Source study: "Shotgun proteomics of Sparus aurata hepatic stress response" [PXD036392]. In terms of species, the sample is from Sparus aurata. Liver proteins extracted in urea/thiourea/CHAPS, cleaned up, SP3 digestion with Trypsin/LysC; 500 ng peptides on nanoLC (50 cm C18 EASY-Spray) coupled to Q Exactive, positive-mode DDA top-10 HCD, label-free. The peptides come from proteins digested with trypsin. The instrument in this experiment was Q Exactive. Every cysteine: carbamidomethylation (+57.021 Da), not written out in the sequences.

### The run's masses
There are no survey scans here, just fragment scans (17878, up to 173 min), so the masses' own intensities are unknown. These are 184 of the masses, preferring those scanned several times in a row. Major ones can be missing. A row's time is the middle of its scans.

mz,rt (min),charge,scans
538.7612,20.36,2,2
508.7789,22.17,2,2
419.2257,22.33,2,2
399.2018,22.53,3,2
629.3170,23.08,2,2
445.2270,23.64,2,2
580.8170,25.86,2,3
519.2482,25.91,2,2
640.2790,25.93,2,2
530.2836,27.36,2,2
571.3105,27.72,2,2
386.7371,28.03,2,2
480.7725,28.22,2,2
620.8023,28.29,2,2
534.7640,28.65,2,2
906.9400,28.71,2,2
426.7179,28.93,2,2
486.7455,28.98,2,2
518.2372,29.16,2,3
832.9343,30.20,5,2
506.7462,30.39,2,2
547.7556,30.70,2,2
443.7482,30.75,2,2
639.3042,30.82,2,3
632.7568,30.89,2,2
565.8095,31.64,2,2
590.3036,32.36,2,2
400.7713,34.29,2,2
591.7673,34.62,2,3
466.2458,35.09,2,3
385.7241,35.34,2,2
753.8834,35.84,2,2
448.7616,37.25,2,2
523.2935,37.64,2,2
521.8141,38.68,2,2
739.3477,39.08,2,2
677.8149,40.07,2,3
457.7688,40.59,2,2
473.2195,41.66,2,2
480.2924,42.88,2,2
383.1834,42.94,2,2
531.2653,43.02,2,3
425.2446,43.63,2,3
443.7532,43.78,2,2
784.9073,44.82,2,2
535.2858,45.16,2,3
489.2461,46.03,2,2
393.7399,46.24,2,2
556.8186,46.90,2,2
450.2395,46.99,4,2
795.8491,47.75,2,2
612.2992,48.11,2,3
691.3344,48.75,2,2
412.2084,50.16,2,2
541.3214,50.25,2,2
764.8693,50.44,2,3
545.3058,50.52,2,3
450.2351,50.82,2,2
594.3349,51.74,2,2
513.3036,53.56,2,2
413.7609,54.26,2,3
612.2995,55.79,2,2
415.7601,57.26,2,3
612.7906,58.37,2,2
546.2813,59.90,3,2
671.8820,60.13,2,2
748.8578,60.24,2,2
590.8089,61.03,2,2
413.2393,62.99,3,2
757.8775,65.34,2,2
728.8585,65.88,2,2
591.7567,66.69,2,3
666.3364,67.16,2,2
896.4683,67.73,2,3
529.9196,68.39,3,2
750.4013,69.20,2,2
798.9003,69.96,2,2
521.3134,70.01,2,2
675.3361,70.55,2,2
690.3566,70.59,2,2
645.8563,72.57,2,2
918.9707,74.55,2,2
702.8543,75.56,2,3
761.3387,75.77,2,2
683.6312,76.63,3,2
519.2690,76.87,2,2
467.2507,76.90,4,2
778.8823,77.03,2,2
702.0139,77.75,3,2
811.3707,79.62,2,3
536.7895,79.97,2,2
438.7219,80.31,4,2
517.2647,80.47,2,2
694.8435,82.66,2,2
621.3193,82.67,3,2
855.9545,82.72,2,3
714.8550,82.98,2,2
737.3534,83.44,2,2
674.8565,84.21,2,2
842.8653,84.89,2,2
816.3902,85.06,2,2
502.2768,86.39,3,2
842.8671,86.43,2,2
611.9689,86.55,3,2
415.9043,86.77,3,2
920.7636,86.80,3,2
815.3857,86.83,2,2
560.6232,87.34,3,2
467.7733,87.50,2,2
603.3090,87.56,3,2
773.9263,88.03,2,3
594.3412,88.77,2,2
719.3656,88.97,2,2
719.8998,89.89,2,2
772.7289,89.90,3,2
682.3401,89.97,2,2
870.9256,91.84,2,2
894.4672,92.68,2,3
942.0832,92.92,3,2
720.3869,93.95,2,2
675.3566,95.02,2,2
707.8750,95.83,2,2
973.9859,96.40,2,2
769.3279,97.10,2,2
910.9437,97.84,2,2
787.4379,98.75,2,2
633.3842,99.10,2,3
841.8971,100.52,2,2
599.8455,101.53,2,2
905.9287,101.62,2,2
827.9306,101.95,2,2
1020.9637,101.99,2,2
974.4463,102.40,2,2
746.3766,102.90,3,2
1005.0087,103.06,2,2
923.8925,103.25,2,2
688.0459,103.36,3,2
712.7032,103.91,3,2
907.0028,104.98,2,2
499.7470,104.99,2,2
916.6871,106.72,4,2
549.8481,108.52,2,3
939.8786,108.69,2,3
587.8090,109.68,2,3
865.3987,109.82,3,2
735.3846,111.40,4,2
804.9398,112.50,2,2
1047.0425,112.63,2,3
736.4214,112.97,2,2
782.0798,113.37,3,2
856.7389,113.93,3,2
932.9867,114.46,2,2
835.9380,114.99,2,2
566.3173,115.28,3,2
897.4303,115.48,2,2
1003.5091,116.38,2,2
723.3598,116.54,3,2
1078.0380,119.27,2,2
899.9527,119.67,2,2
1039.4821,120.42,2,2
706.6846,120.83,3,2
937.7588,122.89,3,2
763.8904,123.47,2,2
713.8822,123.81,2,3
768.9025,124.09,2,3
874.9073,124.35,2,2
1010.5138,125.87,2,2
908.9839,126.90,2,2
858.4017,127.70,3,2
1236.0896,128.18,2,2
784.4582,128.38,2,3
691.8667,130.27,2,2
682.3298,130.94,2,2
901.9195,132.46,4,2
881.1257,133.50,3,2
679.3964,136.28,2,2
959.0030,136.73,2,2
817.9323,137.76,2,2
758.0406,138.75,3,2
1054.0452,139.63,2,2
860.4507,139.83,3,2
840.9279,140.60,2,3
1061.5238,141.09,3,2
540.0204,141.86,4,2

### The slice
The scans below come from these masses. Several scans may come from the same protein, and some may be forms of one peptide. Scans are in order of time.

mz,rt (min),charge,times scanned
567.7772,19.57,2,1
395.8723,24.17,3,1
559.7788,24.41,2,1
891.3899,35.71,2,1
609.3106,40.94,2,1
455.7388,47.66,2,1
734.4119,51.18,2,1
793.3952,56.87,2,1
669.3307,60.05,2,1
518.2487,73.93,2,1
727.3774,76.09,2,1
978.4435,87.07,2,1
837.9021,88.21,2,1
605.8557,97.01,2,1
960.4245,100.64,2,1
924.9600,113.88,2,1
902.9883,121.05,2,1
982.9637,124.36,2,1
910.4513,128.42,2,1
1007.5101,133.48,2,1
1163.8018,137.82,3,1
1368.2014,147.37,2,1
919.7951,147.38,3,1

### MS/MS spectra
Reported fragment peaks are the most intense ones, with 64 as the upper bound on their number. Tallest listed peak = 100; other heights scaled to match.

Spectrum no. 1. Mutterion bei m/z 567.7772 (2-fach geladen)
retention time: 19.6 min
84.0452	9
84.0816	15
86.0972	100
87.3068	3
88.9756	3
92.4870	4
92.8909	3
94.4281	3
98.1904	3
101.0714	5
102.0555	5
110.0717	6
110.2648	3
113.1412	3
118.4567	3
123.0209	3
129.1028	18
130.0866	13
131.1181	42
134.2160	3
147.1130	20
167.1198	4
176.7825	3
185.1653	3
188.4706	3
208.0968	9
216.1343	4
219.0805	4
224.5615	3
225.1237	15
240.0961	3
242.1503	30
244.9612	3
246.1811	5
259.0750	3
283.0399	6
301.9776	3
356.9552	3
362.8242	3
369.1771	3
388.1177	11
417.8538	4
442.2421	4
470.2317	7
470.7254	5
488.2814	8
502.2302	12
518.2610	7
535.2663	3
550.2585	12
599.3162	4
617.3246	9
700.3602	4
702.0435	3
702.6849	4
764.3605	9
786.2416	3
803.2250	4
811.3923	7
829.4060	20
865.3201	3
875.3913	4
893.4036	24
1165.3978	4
Candidate: LQEM[Oxidation]ENQVK
Chance of being right: 0.99
Protein: Myosin, heavy chain 11a, smooth muscle (MYH11, A0A671WNR2)
Peak assignments: 147.11 is y1 | 246.18 is y2 | 488.28 is y4 | 617.32 is y5 | 764.36 is y6 | 893.40 is y7 | 242.15 is b2 | 129.10 is y1-H2O | 130.09 is y1-NH3 | 599.32 is y5-H2O | 700.36 is y6-CH4SO | 829.41 is y7-CH4SO | 875.39 is y7-H2O | 502.23 is y8-H2O++ | 225.12 is b2-NH3 | 84.05 is Imm-E-H2O | 84.08 is Imm-K-NH3 | 86.10 is Imm-L/I | 101.07 is Imm-Q | 102.06 is Imm-E

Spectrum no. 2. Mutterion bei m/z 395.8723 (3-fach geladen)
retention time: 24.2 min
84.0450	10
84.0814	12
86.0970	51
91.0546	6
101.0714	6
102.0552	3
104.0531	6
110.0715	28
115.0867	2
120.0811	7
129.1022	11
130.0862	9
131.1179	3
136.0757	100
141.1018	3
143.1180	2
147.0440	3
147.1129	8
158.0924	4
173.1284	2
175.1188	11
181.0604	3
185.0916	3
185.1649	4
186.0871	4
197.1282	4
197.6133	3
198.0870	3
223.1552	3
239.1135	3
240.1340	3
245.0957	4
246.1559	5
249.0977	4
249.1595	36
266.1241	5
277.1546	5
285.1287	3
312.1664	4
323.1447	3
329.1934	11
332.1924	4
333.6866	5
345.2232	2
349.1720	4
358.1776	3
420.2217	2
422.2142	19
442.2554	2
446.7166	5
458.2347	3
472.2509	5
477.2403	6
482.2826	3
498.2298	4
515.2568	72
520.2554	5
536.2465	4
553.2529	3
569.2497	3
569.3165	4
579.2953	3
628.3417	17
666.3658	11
Candidate: YLQDPSHVAR
Chance of being right: 0.99
Protein: Sphingosine-1-phosphate phosphatase 1 (SGPP1, A0A671USX3)
Peak assignments: 175.12 is y1 | 246.16 is y2 | 345.22 is y3 | 482.28 is y4 | 569.32 is y5 | 666.37 is y6 | 333.69 is y6++ | 277.15 is b2 | 158.09 is y1-NH3 | 446.72 is y8-NH3++ | 249.16 is a2 | 185.09 is internal PS | 84.05 is Imm-Q-NH3 | 86.10 is Imm-L/I | 101.07 is Imm-Q | 110.07 is Imm-H | 136.08 is Imm-Y

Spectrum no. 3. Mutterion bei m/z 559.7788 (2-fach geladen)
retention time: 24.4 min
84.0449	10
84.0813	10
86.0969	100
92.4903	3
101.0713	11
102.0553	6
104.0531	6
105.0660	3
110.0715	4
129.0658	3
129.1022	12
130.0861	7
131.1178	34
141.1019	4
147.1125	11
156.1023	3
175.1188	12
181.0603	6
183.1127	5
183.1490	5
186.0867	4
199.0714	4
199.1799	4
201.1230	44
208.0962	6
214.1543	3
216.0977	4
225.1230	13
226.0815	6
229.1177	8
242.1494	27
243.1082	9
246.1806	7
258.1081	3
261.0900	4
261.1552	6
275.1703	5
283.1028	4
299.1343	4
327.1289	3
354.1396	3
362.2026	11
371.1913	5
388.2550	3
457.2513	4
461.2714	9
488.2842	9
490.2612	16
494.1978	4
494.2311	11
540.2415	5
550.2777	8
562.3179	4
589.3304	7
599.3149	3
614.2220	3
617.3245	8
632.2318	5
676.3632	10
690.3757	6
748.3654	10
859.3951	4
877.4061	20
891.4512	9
Against scan 1, the neutral mass is about 16.00 Da lighter. Recurring here: scan 1's b2, y1, y2, y4 and y5. Moved by the same mass: scan 1's y6 to 748.37, y7 to 877.41.
Candidate: LQEMENQVK
Chance of being right: 0.99
Protein: Myosin, heavy chain 11a, smooth muscle (MYH11, A0A671WNR2)
Peak assignments: 147.11 is y1 | 246.18 is y2 | 488.28 is y4 | 617.32 is y5 | 748.37 is y6 | 877.41 is y7 | 242.15 is b2 | 371.19 is b3 | 129.10 is y1-H2O | 130.09 is y1-NH3 | 599.31 is y5-H2O | 859.40 is y7-H2O | 494.23 is y8-H2O++ | 225.12 is b2-NH3 | 214.15 is a2 | 258.11 is internal QE | 261.09 is internal EM | 84.04 is Imm-E-H2O | 84.08 is Imm-K-NH3 | 86.10 is Imm-L/I | 101.07 is Imm-Q | 102.06 is Imm-E | 104.05 is Imm-M
Likely interfering peptide: QGGGQTVSLDR, 2+, precursor 559.28. Ions: 175.12 is y1 | 186.09 is b2 | 243.11 is b3 | 490.26 is y4 | 589.33 is y5 | 690.38 is y6

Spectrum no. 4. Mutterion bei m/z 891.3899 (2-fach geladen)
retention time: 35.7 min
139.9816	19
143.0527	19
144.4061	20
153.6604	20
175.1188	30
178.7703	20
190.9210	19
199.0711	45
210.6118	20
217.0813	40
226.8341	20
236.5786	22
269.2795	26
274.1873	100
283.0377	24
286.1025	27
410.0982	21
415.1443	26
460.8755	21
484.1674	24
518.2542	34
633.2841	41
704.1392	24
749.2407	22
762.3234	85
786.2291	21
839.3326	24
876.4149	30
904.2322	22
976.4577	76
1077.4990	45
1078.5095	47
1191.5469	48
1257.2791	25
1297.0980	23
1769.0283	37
Candidate: ESSESANTTIEDEDVR
Chance of being right: 0.99
Protein: calcium/calmodulin-dependent protein kinase (camk2d1, A0A671Y6M3)
Peak assignments: 175.12 is y1 | 274.19 is y2 | 518.25 is y4 | 633.28 is y5 | 762.32 is y6 | 976.46 is y8 | 1077.50 is y9 | 1191.55 is y10 | 217.08 is b2 | 199.07 is b2-H2O | 286.10 is b3-H2O | 415.14 is b4-H2O | 1078.51 is y9 M+1

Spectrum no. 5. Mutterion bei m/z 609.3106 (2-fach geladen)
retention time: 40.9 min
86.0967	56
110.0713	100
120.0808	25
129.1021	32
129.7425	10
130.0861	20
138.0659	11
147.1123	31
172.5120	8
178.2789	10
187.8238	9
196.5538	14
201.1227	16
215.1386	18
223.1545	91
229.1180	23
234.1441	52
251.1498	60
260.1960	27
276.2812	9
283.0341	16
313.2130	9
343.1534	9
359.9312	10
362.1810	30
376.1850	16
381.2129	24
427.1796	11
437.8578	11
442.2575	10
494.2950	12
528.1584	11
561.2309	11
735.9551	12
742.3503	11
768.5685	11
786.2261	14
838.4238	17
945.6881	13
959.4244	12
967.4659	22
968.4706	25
Candidate: HLESAGFSELK
Chance of being right: 0.99
Protein: Thiol methyltransferase 1A (TMT1A, A0A671XVH7)
Peak assignments: 147.11 is y1 | 260.20 is y2 | 838.42 is y8 | 967.47 is y9 | 251.15 is b2 | 742.35 is b7 | 129.10 is y1-H2O | 130.09 is y1-NH3 | 362.18 is b3-H2O | 223.15 is a2 | 86.10 is Imm-L/I | 110.07 is Imm-H | 120.08 is Imm-F | 968.47 is y9 M+1

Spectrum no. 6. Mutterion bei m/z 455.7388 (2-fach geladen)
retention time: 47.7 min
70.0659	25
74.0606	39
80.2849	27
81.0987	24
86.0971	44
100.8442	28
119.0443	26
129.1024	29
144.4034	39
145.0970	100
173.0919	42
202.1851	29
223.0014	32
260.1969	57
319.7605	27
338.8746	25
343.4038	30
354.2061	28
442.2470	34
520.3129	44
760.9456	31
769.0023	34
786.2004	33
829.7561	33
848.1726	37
Candidate: TASMPYLK
Chance of being right: 0.90
Protein: Glucose-6-phosphate 1-dehydrogenase (G6PD, A0A671W2T6)
Peak assignments: 260.20 is y2 | 520.31 is y4 | 173.09 is b2 | 129.10 is y1-H2O | 74.06 is a1 | 145.10 is a2 | 70.07 is Imm-P | 86.10 is Imm-L/I

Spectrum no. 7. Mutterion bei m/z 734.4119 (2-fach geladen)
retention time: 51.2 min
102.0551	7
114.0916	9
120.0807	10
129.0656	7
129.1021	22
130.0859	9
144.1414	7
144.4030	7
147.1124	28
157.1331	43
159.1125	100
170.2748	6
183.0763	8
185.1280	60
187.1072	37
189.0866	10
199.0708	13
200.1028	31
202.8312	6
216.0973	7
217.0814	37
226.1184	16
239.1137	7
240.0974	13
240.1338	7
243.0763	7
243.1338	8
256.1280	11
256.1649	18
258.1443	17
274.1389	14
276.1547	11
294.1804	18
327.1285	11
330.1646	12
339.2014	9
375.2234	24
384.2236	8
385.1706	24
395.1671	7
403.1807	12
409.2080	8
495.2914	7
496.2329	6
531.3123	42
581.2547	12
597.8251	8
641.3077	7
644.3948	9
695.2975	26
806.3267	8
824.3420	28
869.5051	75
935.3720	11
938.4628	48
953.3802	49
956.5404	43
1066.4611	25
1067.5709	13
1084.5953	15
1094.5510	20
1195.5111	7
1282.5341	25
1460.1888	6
Candidate: ALAQQSPQIGVVEK
Chance of being right: 0.99
Protein: Ubiquinol-cytochrome c reductase core protein 2a (LOC115576375, A0A671XZB4)
Peak assignments: 147.11 is y1 | 276.15 is y2 | 375.22 is y3 | 531.31 is y5 | 644.39 is y6 | 869.51 is y8 | 956.54 is y9 | 1084.60 is y10 | 185.13 is b2 | 256.16 is b3 | 384.22 is b4 | 129.10 is y1-H2O | 130.09 is y1-NH3 | 258.14 is y2-H2O | 1067.57 is y10-NH3 | 597.83 is y11-H2O++ | 157.13 is a2 | 339.20 is internal PQI | 495.29 is internal PQIGV | 102.06 is Imm-E
Likely interfering peptide: SVSEIEENGDDFK, 2+, precursor 734.83. Ions: 187.11 is b2 | 274.14 is b3 | 294.18 is y2 | 403.18 is b4 | 409.21 is y3 | 581.25 is y5 | 695.30 is y6 | 824.34 is y7 | 953.38 is y8 | 1066.46 is y9 | 1195.51 is y10 | 1282.53 is y11

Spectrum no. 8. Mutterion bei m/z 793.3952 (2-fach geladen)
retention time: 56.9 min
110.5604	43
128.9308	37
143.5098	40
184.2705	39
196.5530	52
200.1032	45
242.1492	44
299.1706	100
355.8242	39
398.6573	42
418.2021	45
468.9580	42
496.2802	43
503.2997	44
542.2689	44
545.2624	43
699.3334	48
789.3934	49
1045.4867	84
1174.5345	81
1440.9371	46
Candidate: VAQLEEQLEQENR
Chance of being right: 0.90
Protein: Myosin, heavy chain 11a, smooth muscle (MYH11, A0A671WNR2)
Peak assignments: 418.20 is y3 | 1045.49 is y8 | 1174.53 is y9 | 299.17 is b3 | 699.33 is y11-H2O++

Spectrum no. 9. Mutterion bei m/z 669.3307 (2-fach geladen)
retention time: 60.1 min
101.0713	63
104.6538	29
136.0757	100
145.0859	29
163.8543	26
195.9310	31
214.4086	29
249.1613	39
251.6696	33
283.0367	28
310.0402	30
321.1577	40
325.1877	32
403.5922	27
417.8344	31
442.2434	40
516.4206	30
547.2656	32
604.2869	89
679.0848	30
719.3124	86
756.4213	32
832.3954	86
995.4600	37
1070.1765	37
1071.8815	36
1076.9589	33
Candidate: LTQYIDGSGMPR
Chance of being right: 0.90
Protein: calcium/calmodulin-dependent protein kinase (camk2d1, A0A671Y6M3)
Peak assignments: 547.27 is y5 | 604.29 is y6 | 719.31 is y7 | 832.40 is y8 | 995.46 is y9 | 325.19 is b3-H2O | 101.07 is Imm-Q | 136.08 is Imm-Y

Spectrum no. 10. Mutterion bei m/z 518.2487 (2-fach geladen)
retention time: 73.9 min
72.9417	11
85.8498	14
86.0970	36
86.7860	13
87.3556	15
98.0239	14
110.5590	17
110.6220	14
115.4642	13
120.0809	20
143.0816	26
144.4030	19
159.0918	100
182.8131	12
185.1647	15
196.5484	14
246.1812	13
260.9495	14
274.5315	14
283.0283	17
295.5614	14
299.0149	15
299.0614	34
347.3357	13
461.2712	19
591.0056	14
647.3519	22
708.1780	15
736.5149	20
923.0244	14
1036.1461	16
Candidate: SDWWGGTVK
Chance of being right: 0.90
Protein: Proproteinase E-like (LOC115590847, A0A671WFH4)
Peak assignments: 246.18 is y2 | 461.27 is y5 | 647.35 is y6 | 159.09 is Imm-W

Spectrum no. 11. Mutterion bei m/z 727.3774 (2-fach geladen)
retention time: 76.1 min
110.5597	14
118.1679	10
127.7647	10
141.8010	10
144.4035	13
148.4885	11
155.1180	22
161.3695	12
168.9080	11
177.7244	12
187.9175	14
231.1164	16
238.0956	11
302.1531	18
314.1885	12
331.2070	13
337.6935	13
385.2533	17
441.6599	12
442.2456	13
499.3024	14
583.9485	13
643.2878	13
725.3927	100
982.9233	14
Candidate: VMAAENIPENPLR
Chance of being right: 0.90
Protein: Signal transducer and activator of transcription (STAT1, A0A671XHP9)
Peak assignments: 385.25 is y3 | 499.30 is y4 | 725.39 is y6 | 231.12 is b2 | 302.15 is b3

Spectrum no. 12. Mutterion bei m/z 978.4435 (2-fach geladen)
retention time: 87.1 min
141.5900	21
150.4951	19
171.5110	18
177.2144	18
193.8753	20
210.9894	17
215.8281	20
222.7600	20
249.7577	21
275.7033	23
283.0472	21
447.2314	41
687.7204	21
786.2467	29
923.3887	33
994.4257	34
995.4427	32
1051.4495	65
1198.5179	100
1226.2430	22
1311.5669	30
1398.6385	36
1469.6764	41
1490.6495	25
Candidate: SAEQAASLFGASEMESQGR
Chance of being right: 0.90
Protein: Ectonucleotide pyrophosphatase/phosphodiesterase 1 (enpp1, A0A671UQT9)
Peak assignments: 447.23 is y4 | 923.39 is y8 | 994.43 is y9 | 1051.45 is y10 | 1198.52 is y11 | 1398.64 is y13 | 1469.68 is y14

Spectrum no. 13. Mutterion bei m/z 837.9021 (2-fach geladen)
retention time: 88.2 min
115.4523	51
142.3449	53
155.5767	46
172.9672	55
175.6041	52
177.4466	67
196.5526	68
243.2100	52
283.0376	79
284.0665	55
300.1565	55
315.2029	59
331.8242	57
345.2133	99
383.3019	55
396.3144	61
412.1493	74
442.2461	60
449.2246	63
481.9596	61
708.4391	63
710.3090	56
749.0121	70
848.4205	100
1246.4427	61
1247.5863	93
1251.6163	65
Candidate: DALQGNEVGSIMDPTK
Chance of being right: 0.90
Protein: Vitellogenin domain-containing protein (apobb.1, A0A671W882)
Peak assignments: 345.21 is y3 | 848.42 is y8 | 1247.59 is y12 | 300.16 is b3 | 710.31 is b7-H2O

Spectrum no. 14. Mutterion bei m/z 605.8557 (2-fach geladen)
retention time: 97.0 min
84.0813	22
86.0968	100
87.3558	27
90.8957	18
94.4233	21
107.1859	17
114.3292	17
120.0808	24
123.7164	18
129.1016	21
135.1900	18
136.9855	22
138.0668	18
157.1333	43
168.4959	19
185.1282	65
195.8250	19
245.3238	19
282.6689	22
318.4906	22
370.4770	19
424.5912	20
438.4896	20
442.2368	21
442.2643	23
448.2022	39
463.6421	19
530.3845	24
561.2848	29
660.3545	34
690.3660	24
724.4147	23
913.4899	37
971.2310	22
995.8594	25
Candidate: ALLPGVVLN[Deamidated]GEK
Chance of being right: 0.80
Protein: Cytochrome b-c1 complex subunit Rieske, mitochondrial (UQCRFS1, A0A0F6MX77), if the peptide is right
Peak assignments: 448.20 is y4 | 561.28 is y5 | 660.35 is y6 | 913.49 is y9 | 185.13 is b2 | 129.10 is y1-H2O | 157.13 is a2 | 84.08 is Imm-K-NH3 | 86.10 is Imm-L/I

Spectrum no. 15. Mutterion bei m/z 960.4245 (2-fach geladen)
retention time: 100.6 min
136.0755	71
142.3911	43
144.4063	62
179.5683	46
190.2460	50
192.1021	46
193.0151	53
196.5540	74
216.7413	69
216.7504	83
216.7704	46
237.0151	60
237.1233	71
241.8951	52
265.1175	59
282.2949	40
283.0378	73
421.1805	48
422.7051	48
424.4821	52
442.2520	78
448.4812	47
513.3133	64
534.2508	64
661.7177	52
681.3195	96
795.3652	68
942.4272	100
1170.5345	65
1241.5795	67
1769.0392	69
Candidate: YTGNNEADLFNFNTN[Deamidated]GK
Chance of being right: 0.70
Also possible: YTGNNEADLFNFN[Deamidated]TNGK [0.15]
Localization is not certain.
Protein: Vitellogenin domain-containing protein (apobb.1, A0A671W882)
Peak assignments for the first candidate: 534.25 is y5 | 681.32 is y6 | 795.37 is y7 | 942.43 is y8 | 1170.53 is y10 | 1241.58 is y11 | 265.12 is b2 | 237.12 is a2 | 136.08 is Imm-Y

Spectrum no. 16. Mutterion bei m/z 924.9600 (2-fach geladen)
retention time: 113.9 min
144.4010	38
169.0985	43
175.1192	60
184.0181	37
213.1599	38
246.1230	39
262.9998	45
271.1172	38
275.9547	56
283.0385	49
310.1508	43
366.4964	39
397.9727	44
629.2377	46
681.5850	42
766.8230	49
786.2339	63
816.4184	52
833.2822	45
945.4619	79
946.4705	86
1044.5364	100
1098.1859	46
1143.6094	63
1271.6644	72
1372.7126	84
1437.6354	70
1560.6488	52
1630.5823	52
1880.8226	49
Candidate: YGPASTQVVEALENVDR as its M+1 isotope
Chance of being right: 0.90
Protein: Ectonucleotide pyrophosphatase/phosphodiesterase 1 (enpp1, A0A671UQT9)
Peak assignments: 175.12 is y1 | 816.42 is y7 | 945.46 is y8 | 1044.54 is y9 | 1143.61 is y10 | 1271.66 is y11 | 1372.71 is y12 | 946.47 is y8 M+1

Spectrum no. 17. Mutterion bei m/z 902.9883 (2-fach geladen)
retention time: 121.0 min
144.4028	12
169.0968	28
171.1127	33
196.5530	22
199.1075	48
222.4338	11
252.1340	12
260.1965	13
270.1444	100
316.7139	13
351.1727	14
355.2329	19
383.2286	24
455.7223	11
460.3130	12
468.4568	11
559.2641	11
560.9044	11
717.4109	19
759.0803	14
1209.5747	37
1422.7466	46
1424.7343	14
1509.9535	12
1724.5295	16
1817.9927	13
Candidate: TPAISDLNLYEQTVLK
Chance of being right: 0.90
Protein: Vitellogenin domain-containing protein (apobb.1, A0A671W882)
Peak assignments: 260.20 is y2 | 460.31 is y4 | 717.41 is y6 | 1422.75 is y12 | 199.11 is b2 | 270.14 is b3 | 383.23 is b4 | 252.13 is b3-H2O | 171.11 is a2 | 355.23 is a4 | 169.10 is internal PA

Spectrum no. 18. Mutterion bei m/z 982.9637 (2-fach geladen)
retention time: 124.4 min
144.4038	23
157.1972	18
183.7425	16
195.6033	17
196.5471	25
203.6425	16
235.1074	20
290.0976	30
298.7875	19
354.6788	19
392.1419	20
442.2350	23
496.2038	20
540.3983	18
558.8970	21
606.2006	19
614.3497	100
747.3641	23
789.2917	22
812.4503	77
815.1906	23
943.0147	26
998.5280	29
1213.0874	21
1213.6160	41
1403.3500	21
Candidate: SSDFSDITNWPTPGELAK
Chance of being right: 0.90
Protein: La ribonucleoprotein 1B (larp1b, A0A671XEP1)
Peak assignments: 614.35 is y6 | 812.45 is y8 | 998.53 is y9 | 1213.62 is y11 | 290.10 is b3

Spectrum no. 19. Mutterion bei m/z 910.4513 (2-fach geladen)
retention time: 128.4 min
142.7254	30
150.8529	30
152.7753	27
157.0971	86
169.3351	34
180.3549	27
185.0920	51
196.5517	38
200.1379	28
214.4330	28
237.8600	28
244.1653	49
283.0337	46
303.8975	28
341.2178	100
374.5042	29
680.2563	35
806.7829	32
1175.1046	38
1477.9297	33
Candidate: SPPFFDGLTM[Oxidation]QLEPPK
Chance of being right: 0.60
Protein: Cytoplasmic aconitate hydratase (ACO1, A0A671UBD4), if the peptide is right
Peak assignments: 244.17 is y2 | 341.22 is y3 | 185.09 is b2 | 157.10 is a2

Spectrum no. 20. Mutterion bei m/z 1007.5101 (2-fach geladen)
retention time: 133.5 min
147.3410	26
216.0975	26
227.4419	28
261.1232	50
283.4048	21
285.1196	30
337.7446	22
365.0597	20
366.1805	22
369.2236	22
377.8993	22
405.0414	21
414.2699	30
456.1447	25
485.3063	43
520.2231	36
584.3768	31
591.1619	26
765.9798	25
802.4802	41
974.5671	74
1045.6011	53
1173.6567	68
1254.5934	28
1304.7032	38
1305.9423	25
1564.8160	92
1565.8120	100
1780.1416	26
Candidate: SGAFSPYMQATAFAVAGPLK
Chance of being right: 0.99
Protein: Cytochrome b-c1 complex subunit Rieske, mitochondrial (UQCRFS1, A0A0F6MX77)
Peak assignments: 414.27 is y4 | 485.31 is y5 | 584.38 is y6 | 802.48 is y8 | 974.57 is y10 | 1045.60 is y11 | 1173.66 is y12 | 1304.70 is y13 | 1564.82 is y15 | 216.10 is b3 | 261.12 is internal PY | 520.22 is internal PYMQ | 1565.81 is y15 M+1

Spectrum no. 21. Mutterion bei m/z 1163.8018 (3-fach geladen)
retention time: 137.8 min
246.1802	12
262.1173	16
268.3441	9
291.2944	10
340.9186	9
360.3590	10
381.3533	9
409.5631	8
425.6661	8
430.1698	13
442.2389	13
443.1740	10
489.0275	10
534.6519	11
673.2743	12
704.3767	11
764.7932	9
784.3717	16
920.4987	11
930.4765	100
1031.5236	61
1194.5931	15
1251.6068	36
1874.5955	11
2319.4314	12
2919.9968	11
Candidate: FDAGWCSMGASSNPCSDTFCGYTPESEIEVK
Chance of being right: 0.60
Protein: Carboxypeptidase B (CPB1, A0A671XNG6), if the peptide is right
Peak assignments: 246.18 is y2 | 704.38 is y6 | 930.48 is y8 | 1031.52 is y9 | 1194.59 is y10 | 1251.61 is y11 | 430.17 is internal DAGW | 443.17 is internal PESE

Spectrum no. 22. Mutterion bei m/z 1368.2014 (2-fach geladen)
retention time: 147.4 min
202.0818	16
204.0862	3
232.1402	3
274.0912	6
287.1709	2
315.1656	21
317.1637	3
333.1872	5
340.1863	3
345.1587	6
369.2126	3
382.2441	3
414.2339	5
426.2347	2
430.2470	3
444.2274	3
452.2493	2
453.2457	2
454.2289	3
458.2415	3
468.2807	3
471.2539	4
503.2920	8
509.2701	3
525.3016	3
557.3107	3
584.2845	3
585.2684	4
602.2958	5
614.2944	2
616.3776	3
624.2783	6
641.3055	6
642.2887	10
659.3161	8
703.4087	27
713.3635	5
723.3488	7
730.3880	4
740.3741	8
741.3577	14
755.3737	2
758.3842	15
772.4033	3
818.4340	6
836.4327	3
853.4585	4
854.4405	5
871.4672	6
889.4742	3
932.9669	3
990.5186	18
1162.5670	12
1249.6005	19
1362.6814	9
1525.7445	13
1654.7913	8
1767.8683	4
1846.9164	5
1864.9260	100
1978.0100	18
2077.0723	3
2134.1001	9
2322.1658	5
Candidate: SNLVGMGVIPLEYLSGDTADSLGLTGR
Chance of being right: 0.99
Protein: Cytoplasmic aconitate hydratase (ACO1, A0A671UBD4)
Peak assignments: 232.14 is y2 | 333.19 is y3 | 503.29 is y5 | 616.38 is y6 | 703.41 is y7 | 818.43 is y8 | 889.47 is y9 | 990.52 is y10 | 1162.57 is y12 | 1249.60 is y13 | 1362.68 is y14 | 1525.74 is y15 | 1654.79 is y16 | 1767.87 is y17 | 1864.93 is y18 | 932.97 is y18++ | 1978.01 is y19 | 2077.07 is y20 | 2134.10 is y21 | 2322.17 is y23 | 202.08 is b2 | 315.17 is b3 | 414.23 is b4 | 471.25 is b5 | 602.30 is b6 | 659.32 is b7 | 758.38 is b8 | 871.47 is b9 | 1846.92 is b18 | 453.25 is b5-H2O | 454.23 is b5-NH3 | 584.28 is b6-H2O | 585.27 is b6-NH3 | 641.31 is b7-H2O | 642.29 is b7-NH3 | 740.37 is b8-H2O | 741.36 is b8-NH3 | 853.46 is b9-H2O | 854.44 is b9-NH3 | 287.17 is a3 | 730.39 is a8 | 340.19 is internal PLE | 345.16 is internal VGMG

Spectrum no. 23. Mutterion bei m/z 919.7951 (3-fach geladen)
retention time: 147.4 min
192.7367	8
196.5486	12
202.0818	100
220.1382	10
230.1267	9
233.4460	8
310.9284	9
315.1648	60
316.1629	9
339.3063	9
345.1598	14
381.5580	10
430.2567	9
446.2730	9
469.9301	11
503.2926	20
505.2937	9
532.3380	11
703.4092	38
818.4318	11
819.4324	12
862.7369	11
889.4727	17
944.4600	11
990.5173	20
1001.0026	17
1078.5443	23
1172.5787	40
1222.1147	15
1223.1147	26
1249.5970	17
Candidate: SNLVGMGVIPLEYLSGDTADSLGLTGR with a sodium ion in place of a proton (+21.982 Da) (unlocalised)
Chance of being right: 0.40
Protein: Cytoplasmic aconitate hydratase (ACO1, A0A671UBD4), if the peptide is right
Peak assignments: 446.27 is y4 | 503.29 is y5 | 703.41 is y7 | 818.43 is y8 | 889.47 is y9 | 990.52 is y10 | 1249.60 is y13 | 1078.54 is y21++ | 1172.58 is y23++ | 1222.11 is y24++ | 202.08 is b2 | 315.16 is b3 | 316.16 is y3-NH3 | 345.16 is internal VGMG

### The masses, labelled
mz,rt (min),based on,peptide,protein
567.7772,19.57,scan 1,LQEM[Oxidation]ENQVK,MYH11
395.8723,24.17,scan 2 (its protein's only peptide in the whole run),YLQDPSHVAR,SGPP1 (rests on one peptide)
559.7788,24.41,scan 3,LQEMENQVK,MYH11
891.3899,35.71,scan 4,ESSESANTTIEDEDVR,camk2d1
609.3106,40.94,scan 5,HLESAGFSELK,TMT1A
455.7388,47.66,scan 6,TASMPYLK,G6PD
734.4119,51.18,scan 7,ALAQQSPQIGVVEK,Ubiquinol-cytochrome c reductase core protein 2a (A0A671XZB4)
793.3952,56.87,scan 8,VAQLEEQLEQENR,MYH11
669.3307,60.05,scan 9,LTQYIDGSGMPR,camk2d1
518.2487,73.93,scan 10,SDWWGGTVK,Proproteinase E-like (A0A671WFH4)
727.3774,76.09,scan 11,VMAAENIPENPLR,STAT1
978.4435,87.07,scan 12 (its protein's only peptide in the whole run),SAEQAASLFGASEMESQGR,enpp1 (rests on one peptide)
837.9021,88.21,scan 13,DALQGNEVGSIMDPTK,apobb.1
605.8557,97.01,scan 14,ALLPGVVLN[Deamidated]GEK (uncertain),"UQCRFS1, if the peptide is right"
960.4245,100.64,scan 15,YTGNNEADLFNFNTN[Deamidated]GK (site uncertain),apobb.1
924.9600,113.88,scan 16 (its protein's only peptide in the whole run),YGPASTQVVEALENVDR as its M+1 isotope,enpp1 (rests on one peptide)
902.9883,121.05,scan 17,TPAISDLNLYEQTVLK,apobb.1
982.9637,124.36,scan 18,SSDFSDITNWPTPGELAK,larp1b
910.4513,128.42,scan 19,SPPFFDGLTM[Oxidation]QLEPPK (uncertain),"ACO1, if the peptide is right"
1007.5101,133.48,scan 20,SGAFSPYMQATAFAVAGPLK,UQCRFS1
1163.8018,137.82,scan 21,FDAGWCSMGASSNPCSDTFCGYTPESEIEVK (uncertain),"CPB1, if the peptide is right"
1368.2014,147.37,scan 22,SNLVGMGVIPLEYLSGDTADSLGLTGR,ACO1
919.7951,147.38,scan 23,SNLVGMGVIPLEYLSGDTADSLGLTGR with a sodium ion in place of a proton (+21.982 Da); the site is not settled (only a guess),"ACO1, if the peptide is right"

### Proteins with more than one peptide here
- Scans 1, 3 and 8: 2 peptides of Myosin, heavy chain 11a, smooth muscle (MYH11, A0A671WNR2). These scans cover residues 1804-1812 and 1826-1838 of its 1974 residues.
- Scans 4 and 9: 2 peptides of calcium/calmodulin-dependent protein kinase (camk2d1, A0A671Y6M3). These scans cover residues 363-378 and 475-486 of its 519 residues.
- Scans 12 and 16: 2 peptides of Ectonucleotide pyrophosphatase/phosphodiesterase 1 (enpp1, A0A671UQT9). These scans cover residues 10-28 and 265-281 of its 799 residues.
- Scans 13, 15 and 17: 3 peptides of Vitellogenin domain-containing protein (apobb.1, A0A671W882). These scans cover residues 592-607, 2977-2992 and 3268-3284 of its 3768 residues.